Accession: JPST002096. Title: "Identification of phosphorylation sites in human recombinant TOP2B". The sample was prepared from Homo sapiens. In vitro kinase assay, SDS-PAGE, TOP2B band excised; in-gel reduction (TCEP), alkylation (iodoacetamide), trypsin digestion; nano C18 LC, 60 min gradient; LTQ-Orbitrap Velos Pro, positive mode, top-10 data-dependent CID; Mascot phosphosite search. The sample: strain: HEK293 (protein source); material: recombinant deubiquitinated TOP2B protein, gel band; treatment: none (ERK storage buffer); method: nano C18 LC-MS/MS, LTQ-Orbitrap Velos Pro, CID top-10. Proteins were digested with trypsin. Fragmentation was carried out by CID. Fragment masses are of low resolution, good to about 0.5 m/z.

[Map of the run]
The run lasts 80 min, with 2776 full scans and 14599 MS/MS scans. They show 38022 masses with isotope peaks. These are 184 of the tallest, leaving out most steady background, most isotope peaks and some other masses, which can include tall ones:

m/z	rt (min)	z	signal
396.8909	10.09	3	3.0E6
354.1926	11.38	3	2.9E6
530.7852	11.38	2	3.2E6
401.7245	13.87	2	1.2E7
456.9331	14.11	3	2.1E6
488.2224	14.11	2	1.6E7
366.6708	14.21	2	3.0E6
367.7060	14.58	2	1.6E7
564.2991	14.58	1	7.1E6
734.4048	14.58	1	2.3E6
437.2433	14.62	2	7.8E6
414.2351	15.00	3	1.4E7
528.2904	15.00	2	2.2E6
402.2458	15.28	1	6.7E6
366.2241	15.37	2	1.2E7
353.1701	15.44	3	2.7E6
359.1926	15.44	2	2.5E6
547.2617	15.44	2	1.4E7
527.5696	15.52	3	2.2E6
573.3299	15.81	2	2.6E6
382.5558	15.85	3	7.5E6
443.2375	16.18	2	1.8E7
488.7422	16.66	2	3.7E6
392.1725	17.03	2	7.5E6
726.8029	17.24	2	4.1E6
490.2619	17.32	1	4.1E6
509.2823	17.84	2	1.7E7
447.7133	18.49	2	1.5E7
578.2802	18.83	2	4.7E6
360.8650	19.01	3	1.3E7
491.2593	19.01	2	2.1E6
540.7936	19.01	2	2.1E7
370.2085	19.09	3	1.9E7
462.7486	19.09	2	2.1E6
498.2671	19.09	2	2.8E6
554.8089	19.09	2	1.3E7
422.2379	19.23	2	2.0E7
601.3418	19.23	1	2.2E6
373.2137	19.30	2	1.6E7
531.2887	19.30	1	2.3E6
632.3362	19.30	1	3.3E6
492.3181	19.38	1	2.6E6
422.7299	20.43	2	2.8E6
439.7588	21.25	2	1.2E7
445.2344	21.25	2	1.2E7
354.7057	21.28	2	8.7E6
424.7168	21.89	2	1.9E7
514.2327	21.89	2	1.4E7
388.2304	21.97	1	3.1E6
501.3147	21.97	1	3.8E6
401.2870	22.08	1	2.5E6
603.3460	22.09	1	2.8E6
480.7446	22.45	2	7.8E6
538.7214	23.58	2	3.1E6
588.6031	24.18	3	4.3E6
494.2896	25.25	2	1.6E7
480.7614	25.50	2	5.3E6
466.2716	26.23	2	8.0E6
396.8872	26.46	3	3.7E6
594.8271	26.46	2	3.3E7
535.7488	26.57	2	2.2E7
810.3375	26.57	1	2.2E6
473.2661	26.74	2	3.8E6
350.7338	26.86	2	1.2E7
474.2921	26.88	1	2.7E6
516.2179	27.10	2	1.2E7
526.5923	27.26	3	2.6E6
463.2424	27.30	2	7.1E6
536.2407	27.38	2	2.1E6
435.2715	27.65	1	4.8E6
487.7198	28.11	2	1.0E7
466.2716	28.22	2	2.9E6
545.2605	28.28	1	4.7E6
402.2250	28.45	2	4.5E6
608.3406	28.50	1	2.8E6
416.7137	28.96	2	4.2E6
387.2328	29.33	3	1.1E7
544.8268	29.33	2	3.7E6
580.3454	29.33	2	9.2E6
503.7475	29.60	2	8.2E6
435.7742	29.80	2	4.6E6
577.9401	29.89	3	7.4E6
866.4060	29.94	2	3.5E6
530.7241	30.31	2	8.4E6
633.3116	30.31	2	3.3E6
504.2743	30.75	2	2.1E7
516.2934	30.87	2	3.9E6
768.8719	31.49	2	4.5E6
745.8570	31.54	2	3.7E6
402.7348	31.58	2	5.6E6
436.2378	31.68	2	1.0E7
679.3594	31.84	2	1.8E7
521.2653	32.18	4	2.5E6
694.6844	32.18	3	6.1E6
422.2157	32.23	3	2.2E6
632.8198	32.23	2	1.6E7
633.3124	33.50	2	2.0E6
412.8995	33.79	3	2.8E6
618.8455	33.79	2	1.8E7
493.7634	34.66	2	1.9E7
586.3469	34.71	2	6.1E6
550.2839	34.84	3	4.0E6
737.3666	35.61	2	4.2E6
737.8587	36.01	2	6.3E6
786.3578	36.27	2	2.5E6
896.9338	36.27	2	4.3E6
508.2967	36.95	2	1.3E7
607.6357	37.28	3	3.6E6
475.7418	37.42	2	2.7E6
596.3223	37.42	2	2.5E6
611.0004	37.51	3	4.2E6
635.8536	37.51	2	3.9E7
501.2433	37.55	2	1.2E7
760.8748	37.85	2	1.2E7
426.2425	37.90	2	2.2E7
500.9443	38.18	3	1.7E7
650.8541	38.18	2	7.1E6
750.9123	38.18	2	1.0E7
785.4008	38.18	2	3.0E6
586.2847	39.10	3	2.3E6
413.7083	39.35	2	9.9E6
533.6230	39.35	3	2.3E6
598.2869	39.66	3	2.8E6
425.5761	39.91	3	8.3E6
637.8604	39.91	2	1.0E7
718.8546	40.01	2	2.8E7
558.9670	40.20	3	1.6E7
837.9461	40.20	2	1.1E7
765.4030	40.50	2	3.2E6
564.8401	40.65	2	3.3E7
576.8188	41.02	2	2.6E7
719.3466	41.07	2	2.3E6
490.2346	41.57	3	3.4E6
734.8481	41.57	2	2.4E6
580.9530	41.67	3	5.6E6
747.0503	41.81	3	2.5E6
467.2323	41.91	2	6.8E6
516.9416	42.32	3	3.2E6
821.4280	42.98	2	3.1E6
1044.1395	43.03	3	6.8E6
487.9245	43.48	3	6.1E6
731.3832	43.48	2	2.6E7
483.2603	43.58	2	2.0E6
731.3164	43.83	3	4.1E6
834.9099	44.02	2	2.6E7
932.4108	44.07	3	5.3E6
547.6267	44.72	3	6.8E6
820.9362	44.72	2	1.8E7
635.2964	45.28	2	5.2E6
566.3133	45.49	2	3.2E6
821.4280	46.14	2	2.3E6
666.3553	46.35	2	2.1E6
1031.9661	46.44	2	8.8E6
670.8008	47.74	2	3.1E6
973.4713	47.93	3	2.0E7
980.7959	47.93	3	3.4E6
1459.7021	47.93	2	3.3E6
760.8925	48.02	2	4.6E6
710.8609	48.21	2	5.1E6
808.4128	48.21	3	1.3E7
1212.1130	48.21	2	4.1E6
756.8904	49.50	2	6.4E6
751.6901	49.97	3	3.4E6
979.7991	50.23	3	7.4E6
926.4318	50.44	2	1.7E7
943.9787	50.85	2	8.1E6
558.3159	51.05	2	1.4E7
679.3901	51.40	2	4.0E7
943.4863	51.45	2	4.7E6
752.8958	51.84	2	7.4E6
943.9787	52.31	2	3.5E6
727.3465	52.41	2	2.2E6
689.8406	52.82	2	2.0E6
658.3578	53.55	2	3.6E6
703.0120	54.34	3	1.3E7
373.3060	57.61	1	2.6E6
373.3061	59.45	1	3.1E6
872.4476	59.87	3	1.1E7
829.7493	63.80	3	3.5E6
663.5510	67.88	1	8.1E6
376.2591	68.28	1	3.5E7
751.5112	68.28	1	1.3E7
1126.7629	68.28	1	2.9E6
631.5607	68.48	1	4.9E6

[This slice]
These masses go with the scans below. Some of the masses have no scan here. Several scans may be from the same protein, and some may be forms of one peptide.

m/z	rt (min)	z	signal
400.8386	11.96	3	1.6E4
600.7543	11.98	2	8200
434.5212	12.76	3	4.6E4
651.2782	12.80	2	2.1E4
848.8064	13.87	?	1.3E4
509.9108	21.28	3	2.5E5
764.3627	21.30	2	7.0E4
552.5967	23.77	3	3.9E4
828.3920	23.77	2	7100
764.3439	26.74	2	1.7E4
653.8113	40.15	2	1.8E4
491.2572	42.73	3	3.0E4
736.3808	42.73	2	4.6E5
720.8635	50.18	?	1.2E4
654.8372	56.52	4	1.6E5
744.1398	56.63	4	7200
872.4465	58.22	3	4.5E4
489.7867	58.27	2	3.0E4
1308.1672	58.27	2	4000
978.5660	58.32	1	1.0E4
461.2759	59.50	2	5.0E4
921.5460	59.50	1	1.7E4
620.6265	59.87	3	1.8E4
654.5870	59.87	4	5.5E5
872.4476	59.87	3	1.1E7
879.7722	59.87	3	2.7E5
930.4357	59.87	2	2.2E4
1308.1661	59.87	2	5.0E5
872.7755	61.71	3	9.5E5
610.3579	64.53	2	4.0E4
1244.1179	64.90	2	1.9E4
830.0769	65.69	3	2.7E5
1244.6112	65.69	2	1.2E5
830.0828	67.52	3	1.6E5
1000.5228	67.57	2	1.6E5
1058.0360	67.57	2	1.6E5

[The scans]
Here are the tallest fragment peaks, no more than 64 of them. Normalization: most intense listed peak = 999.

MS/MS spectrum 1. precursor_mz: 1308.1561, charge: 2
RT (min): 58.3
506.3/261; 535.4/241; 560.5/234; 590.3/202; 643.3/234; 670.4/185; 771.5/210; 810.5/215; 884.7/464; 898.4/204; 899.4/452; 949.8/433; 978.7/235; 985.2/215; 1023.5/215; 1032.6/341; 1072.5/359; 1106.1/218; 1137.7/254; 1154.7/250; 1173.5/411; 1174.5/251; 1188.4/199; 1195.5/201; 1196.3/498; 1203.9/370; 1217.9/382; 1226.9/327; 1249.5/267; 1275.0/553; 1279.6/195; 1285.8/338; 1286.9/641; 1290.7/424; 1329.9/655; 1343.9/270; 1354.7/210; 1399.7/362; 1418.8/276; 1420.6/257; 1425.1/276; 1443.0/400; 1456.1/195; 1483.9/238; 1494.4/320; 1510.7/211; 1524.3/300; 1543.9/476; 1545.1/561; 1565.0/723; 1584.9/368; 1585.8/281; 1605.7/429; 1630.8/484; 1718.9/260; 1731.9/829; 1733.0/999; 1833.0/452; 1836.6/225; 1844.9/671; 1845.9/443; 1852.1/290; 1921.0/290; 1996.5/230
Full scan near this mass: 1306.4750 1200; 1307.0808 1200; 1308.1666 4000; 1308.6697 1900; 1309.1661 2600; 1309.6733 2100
Match: KVYVPALIFGQLLTSSNYDDDEK
Confidence in the match: 90%
Fragment matches:
mz,ion
506.3,y4
771.5,b7
884.7,b8
898.4,y7
1072.5,y9
1173.5,y10
1174.5,y10 13C
1329.9,b12
1399.7,y12
1443.0,b13
1510.7,y13-NH3
1543.9,b14
1545.1,b14 13C
1584.9,y14
1585.8,y14 13C
1731.9,y15
1733.0,y15 13C
1844.9,y16
1845.9,y16 13C

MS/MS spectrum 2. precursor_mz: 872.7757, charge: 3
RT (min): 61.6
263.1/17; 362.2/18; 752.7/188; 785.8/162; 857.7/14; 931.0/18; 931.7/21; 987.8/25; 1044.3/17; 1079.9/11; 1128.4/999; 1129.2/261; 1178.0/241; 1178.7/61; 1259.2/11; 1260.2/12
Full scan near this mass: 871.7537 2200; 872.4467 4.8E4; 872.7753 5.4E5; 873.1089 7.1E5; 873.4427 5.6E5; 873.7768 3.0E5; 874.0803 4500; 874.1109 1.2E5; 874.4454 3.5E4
Match: VYVPALIFGQLLTSSN[Deamidated]YDDDEKK
Confidence in the match: 40%
Other possibilities: VYVPALIFGQ[Deamidated]LLTSSNYDDDEKK (40%); something unlisted (20%)
Fragment matches for the leading candidate:
mz,ion
263.1,b2
362.2,b3
785.8,y21+++
987.8,y17++
1128.4,y20++
1178.0,y21++

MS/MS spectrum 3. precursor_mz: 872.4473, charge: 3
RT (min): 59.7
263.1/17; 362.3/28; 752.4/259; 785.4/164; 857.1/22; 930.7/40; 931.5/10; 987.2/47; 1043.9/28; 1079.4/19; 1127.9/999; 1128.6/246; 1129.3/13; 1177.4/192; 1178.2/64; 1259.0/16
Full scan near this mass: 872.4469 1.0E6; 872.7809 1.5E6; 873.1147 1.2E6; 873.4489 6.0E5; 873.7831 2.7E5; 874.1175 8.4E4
Match: VYVPALIFGQLLTSSNYDDDEKK
Confidence in the match: 90%
Fragment matches:
mz,ion
263.1,b2
362.3,b3
752.4,y20+++ or b14++
785.4,y21+++
857.1,y15++
930.7,y16++
987.2,y17++
1043.9,y18++
1127.9,y20++
1177.4,y21++

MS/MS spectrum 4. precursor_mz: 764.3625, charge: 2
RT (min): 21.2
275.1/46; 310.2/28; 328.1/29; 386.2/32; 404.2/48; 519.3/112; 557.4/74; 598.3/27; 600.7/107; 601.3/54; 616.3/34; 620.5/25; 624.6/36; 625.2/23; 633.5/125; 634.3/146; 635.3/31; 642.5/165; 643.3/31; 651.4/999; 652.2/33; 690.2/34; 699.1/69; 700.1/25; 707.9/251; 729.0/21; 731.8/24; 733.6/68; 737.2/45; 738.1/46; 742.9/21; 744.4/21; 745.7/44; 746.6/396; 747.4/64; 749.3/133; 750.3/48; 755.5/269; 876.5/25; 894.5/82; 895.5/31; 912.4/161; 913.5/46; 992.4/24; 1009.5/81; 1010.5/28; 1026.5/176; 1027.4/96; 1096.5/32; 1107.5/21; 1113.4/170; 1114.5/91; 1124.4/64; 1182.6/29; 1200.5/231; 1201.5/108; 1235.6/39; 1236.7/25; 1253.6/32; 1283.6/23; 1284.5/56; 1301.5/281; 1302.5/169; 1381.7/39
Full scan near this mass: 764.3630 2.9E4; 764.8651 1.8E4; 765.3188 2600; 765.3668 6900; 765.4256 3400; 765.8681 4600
Match: LLTSSNYDDDEKK
Confidence in the match: 99%
Fragment matches:
mz,ion
275.1,y2
310.2,b3-H2O
328.1,b3
386.2,y3-H2O
404.2,y3
519.3,y4
557.4,y9++
598.3,b6-H2O
600.7,y10++
634.3,y5
635.3,y5 13C
642.5,y11-H2O++
651.4,y11++
707.9,y12++
749.3,y6
750.3,y6 13C
755.5,p-H2O++
876.5,b8-H2O
894.5,b8
895.5,b8 13C
912.4,y7
913.5,y7 13C
992.4,b9-NH3
1009.5,b9
1010.5,b9 13C
1026.5,y8
1027.4,y8 13C
1107.5,b10-NH3
1113.4,y9
1114.5,y9 13C
1124.4,b10
1182.6,y10-H2O
1200.5,y10
1201.5,y10 13C
1235.6,b11-H2O
1236.7,b11-H2O 13C
1253.6,b11
1283.6,y11-H2O
1284.5,y11-NH3
1301.5,y11
1302.5,y11 13C
1381.7,b12

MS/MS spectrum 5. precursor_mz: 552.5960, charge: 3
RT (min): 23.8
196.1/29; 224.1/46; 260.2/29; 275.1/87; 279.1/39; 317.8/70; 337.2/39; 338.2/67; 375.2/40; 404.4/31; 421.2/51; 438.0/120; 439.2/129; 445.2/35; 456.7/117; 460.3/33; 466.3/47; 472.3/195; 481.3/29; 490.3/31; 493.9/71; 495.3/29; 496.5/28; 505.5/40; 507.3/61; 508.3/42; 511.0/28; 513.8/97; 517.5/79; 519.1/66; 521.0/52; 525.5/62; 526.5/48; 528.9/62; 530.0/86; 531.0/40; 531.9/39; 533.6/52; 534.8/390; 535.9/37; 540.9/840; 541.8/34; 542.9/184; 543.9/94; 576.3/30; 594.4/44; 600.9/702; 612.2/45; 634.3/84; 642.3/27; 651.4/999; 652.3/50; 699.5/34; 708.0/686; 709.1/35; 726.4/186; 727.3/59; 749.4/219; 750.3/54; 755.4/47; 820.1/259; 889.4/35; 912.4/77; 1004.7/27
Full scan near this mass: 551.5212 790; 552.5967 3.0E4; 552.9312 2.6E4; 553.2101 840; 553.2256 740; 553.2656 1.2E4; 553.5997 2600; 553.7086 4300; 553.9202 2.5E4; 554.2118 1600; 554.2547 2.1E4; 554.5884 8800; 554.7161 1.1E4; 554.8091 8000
Relative to scan 4, this peptide measures about 128.06 Da heavier. Recurring here: scan 4's y3, y4, y5, y6, y7, y10++, y11++ and y12++.
Match: QLLTSSNYDDDEKK
Confidence in the match: 99%
Fragment matches:
mz,ion
224.1,b2-H2O
275.1,y2
338.2,b3-NH3
404.4,y3
439.2,b4-NH3
456.7,y7++
472.3,y12+++
513.8,y8++
519.1,y4
600.9,y10++
634.3,y5
651.4,y11++
708.0,y12++
726.4,b7-H2O
727.3,b7-H2O 13C
749.4,y6
750.3,y6 13C
912.4,y7

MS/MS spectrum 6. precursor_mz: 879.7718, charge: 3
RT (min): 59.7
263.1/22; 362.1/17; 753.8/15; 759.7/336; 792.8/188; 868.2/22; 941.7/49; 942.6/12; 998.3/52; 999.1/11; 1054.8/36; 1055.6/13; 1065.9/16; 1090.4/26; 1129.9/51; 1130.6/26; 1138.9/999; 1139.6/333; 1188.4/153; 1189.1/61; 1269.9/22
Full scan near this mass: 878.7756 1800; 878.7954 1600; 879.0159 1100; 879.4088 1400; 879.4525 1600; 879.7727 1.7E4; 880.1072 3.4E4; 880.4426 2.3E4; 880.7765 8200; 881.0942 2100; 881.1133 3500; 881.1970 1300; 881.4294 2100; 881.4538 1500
Match: VYVPALIFGQLLTSSNYDDDEKK with a sodium ion in place of a proton (+21.982 Da) (unlocalised)
Confidence in the match: 40%
Other possibilities: something unlisted (60%)
Fragment matches:
mz,ion
263.1,b2
362.1,b3
759.7,y20+++
792.8,y21+++
868.2,y15++
941.7,y16++
998.3,y17++
1054.8,y18++
1090.4,y19++
1138.9,y20++
1188.4,y21++
1269.9,y22++

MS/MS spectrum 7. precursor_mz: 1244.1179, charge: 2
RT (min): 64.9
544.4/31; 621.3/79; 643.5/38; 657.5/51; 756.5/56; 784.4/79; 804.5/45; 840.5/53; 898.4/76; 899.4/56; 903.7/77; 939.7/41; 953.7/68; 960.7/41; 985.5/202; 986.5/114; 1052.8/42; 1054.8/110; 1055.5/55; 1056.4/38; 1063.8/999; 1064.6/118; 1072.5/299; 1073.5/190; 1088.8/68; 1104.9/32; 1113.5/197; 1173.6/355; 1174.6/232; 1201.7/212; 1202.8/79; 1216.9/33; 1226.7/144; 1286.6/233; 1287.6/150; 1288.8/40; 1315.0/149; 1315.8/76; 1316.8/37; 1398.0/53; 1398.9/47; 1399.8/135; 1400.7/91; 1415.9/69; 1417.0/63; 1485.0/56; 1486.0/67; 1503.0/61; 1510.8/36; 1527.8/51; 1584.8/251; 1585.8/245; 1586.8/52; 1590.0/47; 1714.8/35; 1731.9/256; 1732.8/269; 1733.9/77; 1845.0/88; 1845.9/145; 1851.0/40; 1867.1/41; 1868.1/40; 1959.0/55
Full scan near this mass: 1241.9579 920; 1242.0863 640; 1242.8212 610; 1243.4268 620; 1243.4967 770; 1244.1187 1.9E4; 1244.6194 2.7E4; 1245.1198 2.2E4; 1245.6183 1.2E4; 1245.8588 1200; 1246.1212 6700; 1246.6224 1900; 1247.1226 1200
Relative to scan 1, the neutral mass is about 128.08 Da lighter. Shared peaks include that scan's y7, y9, y10, y12, y14, y15 and y16. Moved by the same mass: that scan's b7 to 643.5 (b6 here), b8 to 756.5 (b7 here), b12 to 1201.7 (b11 here), b13 to 1315.0 (b12 here), b14 to 1415.9 (b13 here).
Match: VYVPALIFGQLLTSSNYDDDEK
Confidence in the match: 99%
Fragment matches:
mz,ion
621.3,y5
643.5,b6
756.5,b7
784.4,y6
898.4,y7
899.4,y7 13C
903.7,b8
960.7,b9
985.5,y8
986.5,y8 13C
1054.8,y19-H2O++
1055.5,y9-NH3
1056.4,y9-NH3 13C
1063.8,y19++
1072.5,y9
1073.5,y9 13C
1088.8,b10
1113.5,y20++
1173.6,y10
1174.6,y10 13C
1201.7,b11
1202.8,b11 13C
1286.6,y11
1287.6,y11 13C
1315.0,b12
1315.8,b12 13C
1398.0,b13-H2O
1399.8,y12
1400.7,y12 13C
1415.9,b13
1417.0,b13 13C
1485.0,b14-H2O
1486.0,b14-NH3
1503.0,b14
1510.8,y13-NH3
1527.8,y13
1584.8,y14
1585.8,y14 13C
1590.0,b15
1714.8,y15-NH3
1731.9,y15
1732.8,y15 13C
1845.0,y16
1867.1,b17
1868.1,b17 13C

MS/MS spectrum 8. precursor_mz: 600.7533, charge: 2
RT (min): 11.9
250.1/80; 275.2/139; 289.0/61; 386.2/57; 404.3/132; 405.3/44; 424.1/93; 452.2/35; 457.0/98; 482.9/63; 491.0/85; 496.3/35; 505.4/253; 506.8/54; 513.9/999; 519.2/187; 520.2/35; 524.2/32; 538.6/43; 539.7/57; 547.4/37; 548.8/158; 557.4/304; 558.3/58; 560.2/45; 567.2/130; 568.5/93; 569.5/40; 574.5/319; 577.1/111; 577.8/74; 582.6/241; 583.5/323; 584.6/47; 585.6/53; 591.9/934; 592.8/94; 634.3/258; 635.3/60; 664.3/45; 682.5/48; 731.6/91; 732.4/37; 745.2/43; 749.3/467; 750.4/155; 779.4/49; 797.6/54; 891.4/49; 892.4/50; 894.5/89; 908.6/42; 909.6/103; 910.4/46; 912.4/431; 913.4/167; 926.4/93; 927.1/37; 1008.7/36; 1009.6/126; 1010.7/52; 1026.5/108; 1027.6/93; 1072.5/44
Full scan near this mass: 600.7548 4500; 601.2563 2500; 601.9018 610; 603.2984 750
Compared with scan 4, the neutral mass is about 327.22 Da lighter. Recurring here: scan 4's y2, y3, y4, y5, y6, y7, y8 and y9++. Shifted by that mass: scan 4's b8 to 567.2 (b5 here), b11 to 926.4 (b8 here).
Match: SSNYDDDEKK
Confidence in the match: 99%
Fragment matches:
mz,ion
275.2,y2
289.0,b3
386.2,y3-H2O
404.3,y3
405.3,y3 13C
424.1,a4
452.2,b4
457.0,y7++
513.9,y8++
519.2,y4
520.2,y4 13C
557.4,y9++
567.2,b5
591.9,p-H2O++
634.3,y5
635.3,y5 13C
664.3,b6-H2O
749.3,y6
750.4,y6 13C
779.4,b7-H2O
912.4,y7
913.4,y7 13C
926.4,b8
1026.5,y8

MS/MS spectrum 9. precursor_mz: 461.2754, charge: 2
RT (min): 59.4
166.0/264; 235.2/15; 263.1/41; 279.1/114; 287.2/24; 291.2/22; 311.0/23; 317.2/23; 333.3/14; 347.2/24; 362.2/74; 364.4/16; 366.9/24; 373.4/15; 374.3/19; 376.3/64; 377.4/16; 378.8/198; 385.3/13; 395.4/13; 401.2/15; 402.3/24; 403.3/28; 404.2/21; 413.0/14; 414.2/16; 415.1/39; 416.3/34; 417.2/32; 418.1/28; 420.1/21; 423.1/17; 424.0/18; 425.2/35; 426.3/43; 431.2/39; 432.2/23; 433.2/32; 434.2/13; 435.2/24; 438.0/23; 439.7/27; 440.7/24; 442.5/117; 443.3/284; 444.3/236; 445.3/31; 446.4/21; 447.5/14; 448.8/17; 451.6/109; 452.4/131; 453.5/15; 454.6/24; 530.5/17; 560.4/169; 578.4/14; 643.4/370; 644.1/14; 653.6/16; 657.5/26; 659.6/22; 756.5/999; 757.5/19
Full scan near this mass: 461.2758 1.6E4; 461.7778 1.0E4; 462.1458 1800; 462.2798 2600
Compared with scan 7, this peptide measures about 1565.68 Da lighter. Shared peaks include scan 7's b6 and b7. Shifted by that mass: that scan's y15 to 166.0 (y1 here), y16 to 279.1 (y2 here).
Match: VYVPALIF
Confidence in the match: 98%
Fragment matches:
mz,ion
166.0,y1
263.1,b2
279.1,y2
362.2,b3
431.2,a4
452.4,p-H2O++
560.4,y5
643.4,b6
756.5,b7
757.5,b7 13C

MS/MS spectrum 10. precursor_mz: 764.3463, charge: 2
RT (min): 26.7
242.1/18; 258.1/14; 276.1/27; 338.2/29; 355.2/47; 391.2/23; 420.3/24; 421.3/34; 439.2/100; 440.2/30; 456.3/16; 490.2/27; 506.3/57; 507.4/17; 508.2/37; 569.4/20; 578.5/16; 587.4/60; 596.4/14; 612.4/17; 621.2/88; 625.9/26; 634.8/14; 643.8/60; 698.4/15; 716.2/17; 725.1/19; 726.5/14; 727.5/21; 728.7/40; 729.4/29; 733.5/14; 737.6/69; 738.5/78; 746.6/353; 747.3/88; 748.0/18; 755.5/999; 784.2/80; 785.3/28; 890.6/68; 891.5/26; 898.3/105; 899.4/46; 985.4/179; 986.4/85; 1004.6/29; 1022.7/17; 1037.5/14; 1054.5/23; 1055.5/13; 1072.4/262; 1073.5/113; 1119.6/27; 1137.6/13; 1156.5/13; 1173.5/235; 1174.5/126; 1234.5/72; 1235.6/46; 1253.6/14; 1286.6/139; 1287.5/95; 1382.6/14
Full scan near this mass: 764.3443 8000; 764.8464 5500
Compared with scan 5, this peptide measures about 128.09 Da lighter. Moved by the same mass: scan 5's y3 to 276.1 (y2 here), y4 to 391.2 (y3 here), y5 to 506.3 (y4 here), y6 to 621.2 (y5 here), y7 to 784.2 (y6 here).
Match: QLLTSSNYDDDEK
Confidence in the match: 99%
Fragment matches:
mz,ion
242.1,b2
276.1,y2
338.2,b3-NH3
355.2,b3
391.2,y3
439.2,b4-NH3
440.2,b4-NH3 13C
456.3,b4
506.3,y4
507.4,y4 13C
587.4,y10++
621.2,y5
643.8,y11++
727.5,b7-NH3
755.5,p-H2O++
784.2,y6
785.3,y6 13C
890.6,b8-NH3
891.5,b8-NH3 13C
898.3,y7
899.4,y7 13C
985.4,y8
986.4,y8 13C
1004.6,b9-H2O
1054.5,y9-H2O
1055.5,y9-H2O 13C
1072.4,y9
1073.5,y9 13C
1119.6,b10-H2O
1173.5,y10
1174.5,y10 13C
1234.5,b11-H2O
1286.6,y11
1287.5,y11 13C

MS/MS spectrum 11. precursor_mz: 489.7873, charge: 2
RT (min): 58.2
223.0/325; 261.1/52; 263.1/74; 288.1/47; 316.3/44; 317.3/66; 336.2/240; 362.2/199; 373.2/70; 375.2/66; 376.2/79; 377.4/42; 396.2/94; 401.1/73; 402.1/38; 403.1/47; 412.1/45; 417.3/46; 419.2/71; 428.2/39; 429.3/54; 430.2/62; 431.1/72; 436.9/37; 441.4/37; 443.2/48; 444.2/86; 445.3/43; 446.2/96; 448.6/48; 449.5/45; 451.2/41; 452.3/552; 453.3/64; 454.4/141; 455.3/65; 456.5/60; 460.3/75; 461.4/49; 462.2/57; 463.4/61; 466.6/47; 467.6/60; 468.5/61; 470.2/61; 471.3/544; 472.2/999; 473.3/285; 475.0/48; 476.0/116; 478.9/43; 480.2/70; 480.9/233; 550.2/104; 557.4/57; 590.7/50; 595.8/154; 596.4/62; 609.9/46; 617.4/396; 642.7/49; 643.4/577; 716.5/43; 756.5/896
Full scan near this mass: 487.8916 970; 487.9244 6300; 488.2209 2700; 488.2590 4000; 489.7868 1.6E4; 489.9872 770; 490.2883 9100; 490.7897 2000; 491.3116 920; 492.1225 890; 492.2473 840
Compared with scan 9, the neutral mass is about 57.02 Da heavier. Recurring here: that scan's b2, b3, b6 and b7. Shifted by that mass: that scan's y1 to 223.0 (y2 here), y2 to 336.2 (y3 here), y5 to 617.4 (y6 here).
Match: VYVPALIFG
Confidence in the match: 98%
Fragment matches:
mz,ion
223.0,y2
263.1,b2
336.2,y3
362.2,b3
480.9,p-H2O++
617.4,y6
643.4,b6
716.5,y7
756.5,b7

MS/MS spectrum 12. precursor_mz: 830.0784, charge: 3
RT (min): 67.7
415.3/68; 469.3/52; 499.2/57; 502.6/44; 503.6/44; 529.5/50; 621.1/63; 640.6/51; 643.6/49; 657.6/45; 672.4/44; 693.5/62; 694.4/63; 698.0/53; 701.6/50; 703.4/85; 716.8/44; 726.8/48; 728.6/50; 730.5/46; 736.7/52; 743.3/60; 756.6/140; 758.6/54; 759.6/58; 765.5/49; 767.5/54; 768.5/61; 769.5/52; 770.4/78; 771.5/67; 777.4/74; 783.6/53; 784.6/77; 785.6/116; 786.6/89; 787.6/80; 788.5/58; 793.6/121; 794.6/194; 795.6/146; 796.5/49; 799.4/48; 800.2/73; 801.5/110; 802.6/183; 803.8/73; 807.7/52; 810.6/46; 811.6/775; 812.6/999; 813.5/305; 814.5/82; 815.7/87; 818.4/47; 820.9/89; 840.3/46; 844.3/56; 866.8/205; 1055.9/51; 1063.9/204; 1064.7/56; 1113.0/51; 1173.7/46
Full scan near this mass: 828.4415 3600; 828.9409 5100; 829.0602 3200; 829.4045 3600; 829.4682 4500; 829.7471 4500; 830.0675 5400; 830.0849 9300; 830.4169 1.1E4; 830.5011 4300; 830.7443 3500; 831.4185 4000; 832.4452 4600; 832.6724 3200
Match: VYVPALIFGQLLTSSN[Deamidated]YDDDEK
Confidence in the match: 20%
Other possibilities: VYVPALIFGQ[Deamidated]LLTSSNYDDDEK (15%); VYVPALIFGQLLTSSNYDDDEK selected as M+1 (10%); something unlisted (55%)
Fragment matches for the leading candidate:
mz,ion
621.1,y5
756.6,b7 or y13-NH3++
793.6,y14++
866.8,y15++
1063.9,y19++

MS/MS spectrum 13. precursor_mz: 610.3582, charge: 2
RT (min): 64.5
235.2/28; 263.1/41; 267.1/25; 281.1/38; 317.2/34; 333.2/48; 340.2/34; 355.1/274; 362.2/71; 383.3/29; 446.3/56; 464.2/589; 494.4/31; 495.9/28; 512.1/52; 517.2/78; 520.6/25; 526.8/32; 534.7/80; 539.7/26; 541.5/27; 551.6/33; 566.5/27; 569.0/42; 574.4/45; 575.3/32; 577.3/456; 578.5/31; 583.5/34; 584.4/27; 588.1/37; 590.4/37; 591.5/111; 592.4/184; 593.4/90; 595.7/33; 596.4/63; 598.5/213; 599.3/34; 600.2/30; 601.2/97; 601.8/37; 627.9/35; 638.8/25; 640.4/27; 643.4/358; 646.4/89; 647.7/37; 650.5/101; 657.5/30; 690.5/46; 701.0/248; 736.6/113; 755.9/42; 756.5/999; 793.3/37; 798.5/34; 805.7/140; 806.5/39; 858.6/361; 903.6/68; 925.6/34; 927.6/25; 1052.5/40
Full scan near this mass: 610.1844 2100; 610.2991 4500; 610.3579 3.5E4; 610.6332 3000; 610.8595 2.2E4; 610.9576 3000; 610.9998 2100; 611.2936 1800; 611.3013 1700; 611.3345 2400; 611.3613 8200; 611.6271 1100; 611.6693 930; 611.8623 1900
Relative to scan 11, this peptide measures about 241.14 Da heavier. The peaks in common include scan 11's b3, b6 and b7. Moved by the same mass: that scan's y2 to 464.2 (y4 here), y3 to 577.3 (y5 here), y6 to 858.6 (y8 here).
Match: VYVPALIFGQL
Confidence in the match: 99%
Fragment matches:
mz,ion
235.2,a2
317.2,y3
362.2,b3
446.3,y4-H2O
464.2,y4
577.3,y5
601.2,p-H2O++
643.4,b6
690.5,y6
756.5,b7
858.6,y8
903.6,b8

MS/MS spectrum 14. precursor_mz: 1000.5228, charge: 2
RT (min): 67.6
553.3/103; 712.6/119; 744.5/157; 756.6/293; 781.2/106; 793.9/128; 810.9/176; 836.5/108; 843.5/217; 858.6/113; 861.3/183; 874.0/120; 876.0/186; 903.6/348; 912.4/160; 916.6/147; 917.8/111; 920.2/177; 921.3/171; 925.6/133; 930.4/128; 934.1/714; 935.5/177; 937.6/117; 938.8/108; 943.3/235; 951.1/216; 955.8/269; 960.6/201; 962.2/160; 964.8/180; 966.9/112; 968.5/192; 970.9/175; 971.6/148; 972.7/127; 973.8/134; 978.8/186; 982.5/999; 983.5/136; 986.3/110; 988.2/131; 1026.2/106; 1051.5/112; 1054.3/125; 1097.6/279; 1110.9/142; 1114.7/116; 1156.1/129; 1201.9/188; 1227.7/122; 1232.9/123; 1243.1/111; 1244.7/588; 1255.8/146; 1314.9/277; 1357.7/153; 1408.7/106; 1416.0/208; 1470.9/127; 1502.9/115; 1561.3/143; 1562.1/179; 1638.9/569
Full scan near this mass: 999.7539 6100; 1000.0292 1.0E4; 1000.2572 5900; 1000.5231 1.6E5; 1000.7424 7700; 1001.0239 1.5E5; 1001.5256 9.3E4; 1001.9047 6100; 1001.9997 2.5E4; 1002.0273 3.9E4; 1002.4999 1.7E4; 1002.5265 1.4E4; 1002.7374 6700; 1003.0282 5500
Compared with scan 7, this peptide measures about 487.19 Da lighter. Shared peaks include scan 7's b7, b8, b9, b11, b12, b13 and b14. Moved by the same mass: that scan's y12 to 912.4 (y8 here), y14 to 1097.6 (y10 here), y15 to 1244.7 (y11 here), y16 to 1357.7 (y12 here).
Match: VYVPALIFGQLLTSSNYD
Confidence in the match: 99%
Fragment matches:
mz,ion
756.6,b7
903.6,b8
912.4,y8
960.6,b9
1097.6,y10
1201.9,b11
1227.7,y11-NH3
1244.7,y11
1314.9,b12
1357.7,y12
1416.0,b13
1470.9,y13
1502.9,b14
1638.9,y15

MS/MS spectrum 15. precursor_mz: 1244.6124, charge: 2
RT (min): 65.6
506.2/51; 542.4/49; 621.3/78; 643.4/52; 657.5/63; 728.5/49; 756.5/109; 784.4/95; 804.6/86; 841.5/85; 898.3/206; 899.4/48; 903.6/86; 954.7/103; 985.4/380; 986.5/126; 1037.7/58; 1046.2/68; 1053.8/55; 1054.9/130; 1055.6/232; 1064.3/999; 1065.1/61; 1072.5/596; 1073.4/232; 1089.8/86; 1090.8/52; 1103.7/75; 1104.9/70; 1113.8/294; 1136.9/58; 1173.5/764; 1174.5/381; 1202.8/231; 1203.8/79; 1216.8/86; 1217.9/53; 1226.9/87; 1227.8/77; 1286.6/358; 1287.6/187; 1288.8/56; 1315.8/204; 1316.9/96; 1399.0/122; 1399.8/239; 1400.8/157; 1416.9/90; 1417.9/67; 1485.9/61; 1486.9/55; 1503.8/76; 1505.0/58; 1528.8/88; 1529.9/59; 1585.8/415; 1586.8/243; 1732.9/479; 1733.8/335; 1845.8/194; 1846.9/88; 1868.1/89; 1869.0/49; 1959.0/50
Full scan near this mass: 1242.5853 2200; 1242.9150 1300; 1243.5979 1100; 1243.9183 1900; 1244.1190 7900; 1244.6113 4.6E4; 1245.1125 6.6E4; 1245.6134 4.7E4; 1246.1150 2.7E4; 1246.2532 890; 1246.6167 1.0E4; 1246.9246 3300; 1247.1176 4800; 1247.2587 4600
Against scan 7, the neutral mass is about 0.99 Da heavier. Recurring here: scan 7's y6, y7, y8, y9, y10, y11, y19++ and y20++.
Match: VYVPALIFGQ[Deamidated]LLTSSNYDDDEK
Confidence in the match: 95%
Fragment matches:
mz,ion
506.2,y4
621.3,y5
643.4,b6
728.5,a7
756.5,b7
784.4,y6
898.3,y7
899.4,y7 13C
903.6,b8
985.4,y8
986.5,y8 13C
1064.3,y19++
1072.5,y9
1073.4,y9 13C
1089.8,b10
1090.8,b10 13C
1113.8,y20++
1173.5,y10
1174.5,y10 13C
1202.8,b11
1203.8,b11 13C
1286.6,y11
1287.6,y11 13C
1315.8,b12
1316.9,b12 13C
1399.0,b13-H2O
1399.8,b13-NH3
1400.8,b13-NH3 13C
1416.9,b13
1417.9,b13 13C
1485.9,b14-H2O
1503.8,b14
1505.0,b14 13C
1528.8,y13
1529.9,y13 13C
1585.8,y14
1586.8,y14 13C
1732.9,y15
1733.8,y15 13C
1845.8,y16
1846.9,y16 13C
1868.1,b17
1869.0,b17 13C
1959.0,y17

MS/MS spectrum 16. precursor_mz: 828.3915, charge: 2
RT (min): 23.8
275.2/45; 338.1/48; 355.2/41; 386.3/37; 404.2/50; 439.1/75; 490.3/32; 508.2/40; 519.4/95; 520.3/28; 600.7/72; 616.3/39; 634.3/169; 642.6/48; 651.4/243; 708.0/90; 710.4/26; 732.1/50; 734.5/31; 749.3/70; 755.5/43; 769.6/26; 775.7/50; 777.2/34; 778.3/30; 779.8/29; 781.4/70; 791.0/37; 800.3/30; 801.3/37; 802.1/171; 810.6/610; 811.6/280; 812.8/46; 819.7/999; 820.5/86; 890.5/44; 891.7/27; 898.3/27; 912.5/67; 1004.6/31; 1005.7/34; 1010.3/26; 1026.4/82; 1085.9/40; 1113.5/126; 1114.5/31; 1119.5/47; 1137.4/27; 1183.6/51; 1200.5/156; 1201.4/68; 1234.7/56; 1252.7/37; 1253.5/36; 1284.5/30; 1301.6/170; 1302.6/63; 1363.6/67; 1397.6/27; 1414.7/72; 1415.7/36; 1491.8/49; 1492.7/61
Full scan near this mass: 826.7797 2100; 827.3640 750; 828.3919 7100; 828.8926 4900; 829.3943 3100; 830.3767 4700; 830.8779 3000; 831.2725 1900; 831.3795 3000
The same neutral mass as scan 5, in a different charge state and at about the same time. The peaks in common include scan 5's y2, y3, y4, y5, y6, y7, y11++ and y12++.
Match: QLLTSSNYDDDEKK
Confidence in the match: 99%
Fragment matches:
mz,ion
275.2,y2
355.2,b3
386.3,y3-H2O
404.2,y3
519.4,y4
520.3,y4 13C
616.3,y5-H2O
634.3,y5
651.4,y11++
708.0,y12++
749.3,y6
819.7,p-H2O++
890.5,b8-NH3
891.7,b8-NH3 13C
912.5,y7
1004.6,b9-H2O
1026.4,y8
1113.5,y9
1114.5,y9 13C
1119.5,b10-H2O
1183.6,y10-NH3
1200.5,y10
1201.4,y10 13C
1234.7,b11-H2O
1252.7,b11
1253.5,b11 13C
1284.5,y11-NH3
1301.6,y11
1302.6,y11 13C
1363.6,b12-H2O
1397.6,y12-NH3
1414.7,y12
1415.7,y12 13C
1491.8,b13-H2O
1492.7,b13-NH3

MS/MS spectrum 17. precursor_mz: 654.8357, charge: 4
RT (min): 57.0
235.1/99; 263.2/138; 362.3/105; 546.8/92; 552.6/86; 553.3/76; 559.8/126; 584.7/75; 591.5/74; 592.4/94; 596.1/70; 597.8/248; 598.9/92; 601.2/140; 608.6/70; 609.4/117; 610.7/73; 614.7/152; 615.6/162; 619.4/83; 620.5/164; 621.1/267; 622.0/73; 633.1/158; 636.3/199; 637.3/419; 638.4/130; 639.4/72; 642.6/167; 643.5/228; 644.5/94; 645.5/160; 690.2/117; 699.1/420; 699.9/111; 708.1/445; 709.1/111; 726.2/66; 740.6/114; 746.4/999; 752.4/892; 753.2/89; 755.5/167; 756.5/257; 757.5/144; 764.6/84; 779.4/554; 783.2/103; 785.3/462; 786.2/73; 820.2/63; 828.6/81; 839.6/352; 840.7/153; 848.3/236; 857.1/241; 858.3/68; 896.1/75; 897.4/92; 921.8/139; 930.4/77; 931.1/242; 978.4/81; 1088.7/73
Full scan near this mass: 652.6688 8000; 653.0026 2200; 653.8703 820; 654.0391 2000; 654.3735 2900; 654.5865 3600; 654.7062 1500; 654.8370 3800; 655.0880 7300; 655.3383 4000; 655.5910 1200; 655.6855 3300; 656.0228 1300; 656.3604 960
Match: VYVPALIFGQLLTSSNYDDDEKK selected as M+1
Confidence in the match: 55%
Other possibilities: VYVPALIFGQLLTSSN[Deamidated]YDDDEKK (15%); VYVPALIFGQ[Deamidated]LLTSSNYDDDEKK (10%); something unlisted (20%)
Fragment matches for the leading candidate:
mz,ion
235.1,a2
263.2,b2
362.3,b3
643.5,b6
644.5,b6 13C
708.1,y12++
752.4,b14++ or y20+++
756.5,b7
757.5,b7 13C
764.6,y13++
785.3,y21+++
828.6,y14++
839.6,y22+++
857.1,y15++
930.4,y16++
1088.7,b10

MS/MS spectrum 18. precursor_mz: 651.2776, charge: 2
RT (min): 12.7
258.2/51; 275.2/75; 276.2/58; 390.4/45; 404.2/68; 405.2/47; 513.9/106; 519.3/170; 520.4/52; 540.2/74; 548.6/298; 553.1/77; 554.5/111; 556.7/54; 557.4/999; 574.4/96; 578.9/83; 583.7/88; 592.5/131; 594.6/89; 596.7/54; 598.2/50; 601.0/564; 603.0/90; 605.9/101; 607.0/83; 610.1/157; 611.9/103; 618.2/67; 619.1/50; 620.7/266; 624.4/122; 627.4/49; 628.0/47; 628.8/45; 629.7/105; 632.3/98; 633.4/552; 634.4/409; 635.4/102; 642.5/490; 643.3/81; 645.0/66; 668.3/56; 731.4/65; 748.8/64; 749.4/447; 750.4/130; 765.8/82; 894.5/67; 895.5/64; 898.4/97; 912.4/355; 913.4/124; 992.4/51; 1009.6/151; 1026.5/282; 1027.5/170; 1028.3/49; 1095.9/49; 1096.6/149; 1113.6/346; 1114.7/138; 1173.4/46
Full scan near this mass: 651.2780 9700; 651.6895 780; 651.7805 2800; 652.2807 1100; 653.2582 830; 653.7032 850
Relative to scan 8, the neutral mass is about 101.05 Da heavier. The peaks in common include scan 8's y3, y4, y5, y6, y7, y8, y8++ and y9++. Shifted by that mass: that scan's b3 to 390.4 (b4 here), b5 to 668.3 (b6 here), b8 to 1027.5 (b9 here).
Match: TSSNYDDDEKK
Confidence in the match: 99%
Fragment matches:
mz,ion
258.2,b3-H2O
275.2,y2
390.4,b4
404.2,y3
513.9,y8++
519.3,y4
520.4,y4 13C
557.4,y9++
601.0,y10++
634.4,y5
635.4,y5 13C
642.5,p-H2O++
668.3,b6
731.4,y6-H2O
749.4,y6
750.4,y6 13C
894.5,y7-H2O
898.4,b8
912.4,y7
913.4,y7 13C
1009.6,y8-NH3 or b9-H2O
1026.5,y8
1027.5,b9
1028.3,b9 13C
1096.6,y9-NH3
1113.6,y9
1114.7,y9 13C

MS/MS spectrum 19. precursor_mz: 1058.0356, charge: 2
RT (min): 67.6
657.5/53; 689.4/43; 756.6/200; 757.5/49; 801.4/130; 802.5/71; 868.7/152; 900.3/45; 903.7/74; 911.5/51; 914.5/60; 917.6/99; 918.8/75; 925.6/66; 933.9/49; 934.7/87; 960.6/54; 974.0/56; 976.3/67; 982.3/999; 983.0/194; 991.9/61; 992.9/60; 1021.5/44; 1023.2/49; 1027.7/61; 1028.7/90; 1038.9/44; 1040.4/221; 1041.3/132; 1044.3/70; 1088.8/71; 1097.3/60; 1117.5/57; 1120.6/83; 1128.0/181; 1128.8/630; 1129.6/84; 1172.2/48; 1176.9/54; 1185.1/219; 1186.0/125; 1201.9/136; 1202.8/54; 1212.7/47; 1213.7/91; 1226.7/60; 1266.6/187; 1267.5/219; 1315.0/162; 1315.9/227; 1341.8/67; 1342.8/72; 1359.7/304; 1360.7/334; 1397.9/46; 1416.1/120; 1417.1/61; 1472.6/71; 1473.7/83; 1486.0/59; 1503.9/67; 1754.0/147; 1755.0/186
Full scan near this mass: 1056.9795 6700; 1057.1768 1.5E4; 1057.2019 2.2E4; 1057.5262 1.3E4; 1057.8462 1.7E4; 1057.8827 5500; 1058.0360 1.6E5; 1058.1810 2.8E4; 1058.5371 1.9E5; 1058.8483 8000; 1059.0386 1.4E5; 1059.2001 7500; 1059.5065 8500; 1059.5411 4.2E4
Against scan 14, this peptide measures about 115.03 Da heavier. The two peak together, so the shorter may have broken off the longer in the ion source. The peaks in common include that scan's b7, b8, b9, b11, b12 and b13. Shifted by that mass: scan 14's y8 to 1027.7 (y9 here), y10 to 1212.7 (y11 here), y11 to 1359.7 (y12 here), y15 to 1754.0 (y16 here).
Match: VYVPALIFGQLLTSSNYDD
Confidence in the match: 99%
Fragment matches:
mz,ion
756.6,b7
757.5,b7 13C
801.4,y7
802.5,y7 13C
903.7,b8
914.5,y8
960.6,b9
1027.7,y9
1088.8,b10
1201.9,b11
1202.8,b11 13C
1212.7,y11
1315.0,b12
1341.8,y12-H2O
1342.8,y12-NH3
1359.7,y12
1397.9,b13-H2O
1416.1,b13
1417.1,b13 13C
1486.0,b14-NH3
1754.0,y16
1755.0,y16 13C

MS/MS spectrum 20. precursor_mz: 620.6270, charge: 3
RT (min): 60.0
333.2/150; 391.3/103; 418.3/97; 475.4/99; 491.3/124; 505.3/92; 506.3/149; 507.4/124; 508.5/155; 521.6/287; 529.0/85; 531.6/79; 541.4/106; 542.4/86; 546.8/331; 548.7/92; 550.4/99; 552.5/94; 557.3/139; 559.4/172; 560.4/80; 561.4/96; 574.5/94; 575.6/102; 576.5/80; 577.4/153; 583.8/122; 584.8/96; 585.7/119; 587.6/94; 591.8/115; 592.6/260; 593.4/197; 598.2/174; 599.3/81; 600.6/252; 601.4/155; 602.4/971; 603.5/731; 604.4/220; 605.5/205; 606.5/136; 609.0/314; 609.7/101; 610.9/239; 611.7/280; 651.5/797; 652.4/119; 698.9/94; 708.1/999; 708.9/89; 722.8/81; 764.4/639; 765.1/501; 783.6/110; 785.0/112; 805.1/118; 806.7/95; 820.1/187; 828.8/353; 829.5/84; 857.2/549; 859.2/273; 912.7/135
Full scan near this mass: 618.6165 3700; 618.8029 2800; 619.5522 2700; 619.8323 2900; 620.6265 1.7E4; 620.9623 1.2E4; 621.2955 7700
Compared with scan 16, this peptide measures about 204.09 Da heavier. Recurring here: scan 16's y11++ and y12++. Moved by the same mass: scan 16's b3 to 559.4 (b5 here).
Match: FGQLLTSSNYDDDEKK
Confidence in the match: 99%
Fragment matches:
mz,ion
333.2,b3
557.3,y9++
559.4,b5
560.4,b5 13C
651.5,y11++
708.1,y12++
764.4,y13++
828.8,y14++
857.2,y15++ or b15++

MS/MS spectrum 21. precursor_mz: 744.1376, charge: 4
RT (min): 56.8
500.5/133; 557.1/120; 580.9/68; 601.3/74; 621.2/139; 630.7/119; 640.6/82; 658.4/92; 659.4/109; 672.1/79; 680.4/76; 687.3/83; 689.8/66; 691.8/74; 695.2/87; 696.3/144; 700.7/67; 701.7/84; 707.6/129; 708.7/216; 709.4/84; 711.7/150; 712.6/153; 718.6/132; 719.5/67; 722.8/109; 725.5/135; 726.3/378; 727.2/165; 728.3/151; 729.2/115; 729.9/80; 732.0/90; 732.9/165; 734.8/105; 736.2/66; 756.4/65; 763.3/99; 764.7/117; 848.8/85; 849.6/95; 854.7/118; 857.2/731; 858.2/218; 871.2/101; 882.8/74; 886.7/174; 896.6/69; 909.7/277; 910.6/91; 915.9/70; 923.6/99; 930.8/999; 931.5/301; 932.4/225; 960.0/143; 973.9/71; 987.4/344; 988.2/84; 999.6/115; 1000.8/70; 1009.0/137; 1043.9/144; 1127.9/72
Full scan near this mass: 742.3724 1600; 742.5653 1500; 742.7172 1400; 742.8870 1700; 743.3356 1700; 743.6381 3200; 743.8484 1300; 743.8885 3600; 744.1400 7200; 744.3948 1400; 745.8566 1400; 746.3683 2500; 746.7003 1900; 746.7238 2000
Match: VEKVYVPALIFGQLLTSSN[Deamidated]YDDDEKK selected as M+1
Confidence in the match: 80%
Other possibilities: VEKVYVPALIFGQ[Deamidated]LLTSSNYDDDEKK selected as M+1 (5%); something unlisted (15%)
Fragment matches for the leading candidate:
mz,ion
500.5,b9++
557.1,b10++
630.7,b11++
718.6,b6
719.5,b6 13C
857.2,y15++
886.7,b16++ or b8
930.8,y16++
987.4,y17++
999.6,b9
1000.8,b9 13C
1127.9,y20++

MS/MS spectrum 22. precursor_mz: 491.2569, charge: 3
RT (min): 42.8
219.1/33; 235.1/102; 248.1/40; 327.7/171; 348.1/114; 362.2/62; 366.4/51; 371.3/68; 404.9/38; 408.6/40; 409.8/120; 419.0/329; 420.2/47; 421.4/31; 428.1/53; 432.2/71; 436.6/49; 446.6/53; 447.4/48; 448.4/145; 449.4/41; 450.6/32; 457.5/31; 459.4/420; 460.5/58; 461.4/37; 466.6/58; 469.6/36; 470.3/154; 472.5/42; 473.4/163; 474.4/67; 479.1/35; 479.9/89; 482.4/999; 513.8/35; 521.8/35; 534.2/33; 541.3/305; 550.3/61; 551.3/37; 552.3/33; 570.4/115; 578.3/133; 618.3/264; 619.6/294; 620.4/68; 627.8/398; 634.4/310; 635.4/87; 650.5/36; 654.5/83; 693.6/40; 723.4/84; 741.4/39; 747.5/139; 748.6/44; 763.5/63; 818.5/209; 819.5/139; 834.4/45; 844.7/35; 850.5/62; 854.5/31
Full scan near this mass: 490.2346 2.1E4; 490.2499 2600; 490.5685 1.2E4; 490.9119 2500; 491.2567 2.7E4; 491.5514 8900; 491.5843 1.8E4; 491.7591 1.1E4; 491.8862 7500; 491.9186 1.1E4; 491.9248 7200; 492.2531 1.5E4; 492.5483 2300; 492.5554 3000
Match: PESNIISIWNNGK
Confidence in the match: 99%
Fragment matches:
mz,ion
327.7,b6++
409.8,y7++
419.0,b8-H2O++
432.2,y4
541.3,b5
618.3,y5
654.5,b6 or b12-H2O++
723.4,b7-H2O
741.4,b7
818.5,y7
819.5,y7 13C
854.5,b8

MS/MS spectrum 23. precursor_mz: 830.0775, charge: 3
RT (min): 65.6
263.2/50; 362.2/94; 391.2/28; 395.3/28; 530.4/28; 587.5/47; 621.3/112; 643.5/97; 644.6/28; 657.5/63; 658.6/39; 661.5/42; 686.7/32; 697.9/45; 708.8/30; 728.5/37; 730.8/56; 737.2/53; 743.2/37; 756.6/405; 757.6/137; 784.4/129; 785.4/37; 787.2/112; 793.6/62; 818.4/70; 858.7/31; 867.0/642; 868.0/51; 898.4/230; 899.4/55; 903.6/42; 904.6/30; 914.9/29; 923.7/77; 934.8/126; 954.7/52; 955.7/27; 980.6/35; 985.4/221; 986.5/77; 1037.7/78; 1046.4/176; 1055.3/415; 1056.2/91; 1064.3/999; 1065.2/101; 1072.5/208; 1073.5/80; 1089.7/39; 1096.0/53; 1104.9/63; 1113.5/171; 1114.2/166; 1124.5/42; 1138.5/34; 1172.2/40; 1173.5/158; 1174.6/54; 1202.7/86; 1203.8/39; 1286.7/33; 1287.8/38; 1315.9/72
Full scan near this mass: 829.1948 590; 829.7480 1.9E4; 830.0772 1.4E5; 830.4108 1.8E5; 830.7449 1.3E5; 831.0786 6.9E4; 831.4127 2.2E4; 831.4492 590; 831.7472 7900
The same neutral mass as scan 15, in a different charge state and at about the same time. Recurring here: scan 15's y6, y7, y8, y9, y10, y11, y19++ and y20++.
Match: VYVPALIFGQ[Deamidated]LLTSSNYDDDEK
Confidence in the match: 95%
Fragment matches:
mz,ion
263.2,b2
362.2,b3
391.2,y3
530.4,b5
621.3,y5
643.5,b6
644.6,b6 13C
756.6,b7
757.6,b7 13C
784.4,y6
785.4,y6 13C
787.2,b15-H2O++
793.6,y14++
867.0,y15++
898.4,y7
899.4,y7 13C
903.6,b8
904.6,b8 13C
923.7,y16++
934.8,b17++
985.4,y8
986.5,y8 13C
1055.3,y19-H2O++
1064.3,y19++
1072.5,y9
1073.5,y9 13C
1089.7,b10
1113.5,y20++
1173.5,y10
1174.6,y10 13C
1202.7,b11
1203.8,b11 13C
1286.7,y11
1315.9,b12

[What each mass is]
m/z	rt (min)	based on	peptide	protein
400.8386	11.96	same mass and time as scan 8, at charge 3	SSNYDDDEKK	TOP2B (or a close relative)
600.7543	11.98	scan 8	SSNYDDDEKK	TOP2B (or a close relative)
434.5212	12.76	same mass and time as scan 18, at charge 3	TSSNYDDDEKK	TOP2B (or a close relative)
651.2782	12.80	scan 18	TSSNYDDDEKK	TOP2B (or a close relative)
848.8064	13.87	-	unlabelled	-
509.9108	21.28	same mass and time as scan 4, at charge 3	LLTSSNYDDDEKK	TOP2B (or a close relative)
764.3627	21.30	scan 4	LLTSSNYDDDEKK	TOP2B (or a close relative)
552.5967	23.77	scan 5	QLLTSSNYDDDEKK	TOP2B (or a close relative)
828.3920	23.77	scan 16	QLLTSSNYDDDEKK	TOP2B (or a close relative)
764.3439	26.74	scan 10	QLLTSSNYDDDEK	TOP2B (or a close relative)
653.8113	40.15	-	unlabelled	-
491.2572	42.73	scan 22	PESNIISIWNNGK	TOP2B
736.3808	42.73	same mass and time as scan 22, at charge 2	PESNIISIWNNGK	TOP2B
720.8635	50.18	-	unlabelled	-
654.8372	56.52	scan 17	VYVPALIFGQLLTSSNYDDDEKK selected as M+1 (uncertain)	TOP2B, if the peptide is right
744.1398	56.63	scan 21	VEKVYVPALIFGQLLTSSN[Deamidated]YDDDEKK selected as M+1 (uncertain)	TOP2B
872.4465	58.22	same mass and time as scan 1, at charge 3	KVYVPALIFGQLLTSSNYDDDEK	TOP2B
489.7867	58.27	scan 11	VYVPALIFG	TOP2B
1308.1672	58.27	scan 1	KVYVPALIFGQLLTSSNYDDDEK	TOP2B
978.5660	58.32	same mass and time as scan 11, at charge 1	VYVPALIFG	TOP2B
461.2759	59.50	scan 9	VYVPALIF	TOP2B
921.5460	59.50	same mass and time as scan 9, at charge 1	VYVPALIF	TOP2B
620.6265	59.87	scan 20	FGQLLTSSNYDDDEKK	TOP2B (or a close relative)
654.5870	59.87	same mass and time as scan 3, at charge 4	VYVPALIFGQLLTSSNYDDDEKK	TOP2B
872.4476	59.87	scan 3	VYVPALIFGQLLTSSNYDDDEKK	TOP2B
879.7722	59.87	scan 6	VYVPALIFGQLLTSSNYDDDEKK + a sodium ion in place of a proton (+21.982 Da) (site open) (only a guess)	TOP2B, if the peptide is right
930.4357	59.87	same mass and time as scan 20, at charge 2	FGQLLTSSNYDDDEKK	TOP2B (or a close relative)
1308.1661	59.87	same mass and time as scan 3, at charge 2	VYVPALIFGQLLTSSNYDDDEKK	TOP2B
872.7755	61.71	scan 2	VYVPALIFGQLLTSSN[Deamidated]YDDDEKK (only a guess)	TOP2B, if the peptide is right
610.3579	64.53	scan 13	VYVPALIFGQL	TOP2B
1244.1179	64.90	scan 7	VYVPALIFGQLLTSSNYDDDEK	TOP2B
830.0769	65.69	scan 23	VYVPALIFGQ[Deamidated]LLTSSNYDDDEK	TOP2B
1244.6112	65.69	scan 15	VYVPALIFGQ[Deamidated]LLTSSNYDDDEK	TOP2B
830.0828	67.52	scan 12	VYVPALIFGQLLTSSN[Deamidated]YDDDEK (only a guess)	TOP2B, if the peptide is right
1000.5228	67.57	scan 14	VYVPALIFGQLLTSSNYD	TOP2B
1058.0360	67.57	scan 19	VYVPALIFGQLLTSSNYDD	TOP2B

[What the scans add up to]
- Scans 1, 3, 4, 5, 7, 8, 9, 10, 11, 13, 14, 15, 16, 18, 19, 20, 21, 22 and 23: 16 peptides of DNA topoisomerase 2-beta (TOP2B, Q02880). These scans cover residues 132-144 and 153-178 of its 1626 residues. 6 of the peptides could also come from a close relative. Scans 2, 6, 12 and 17 may belong here too.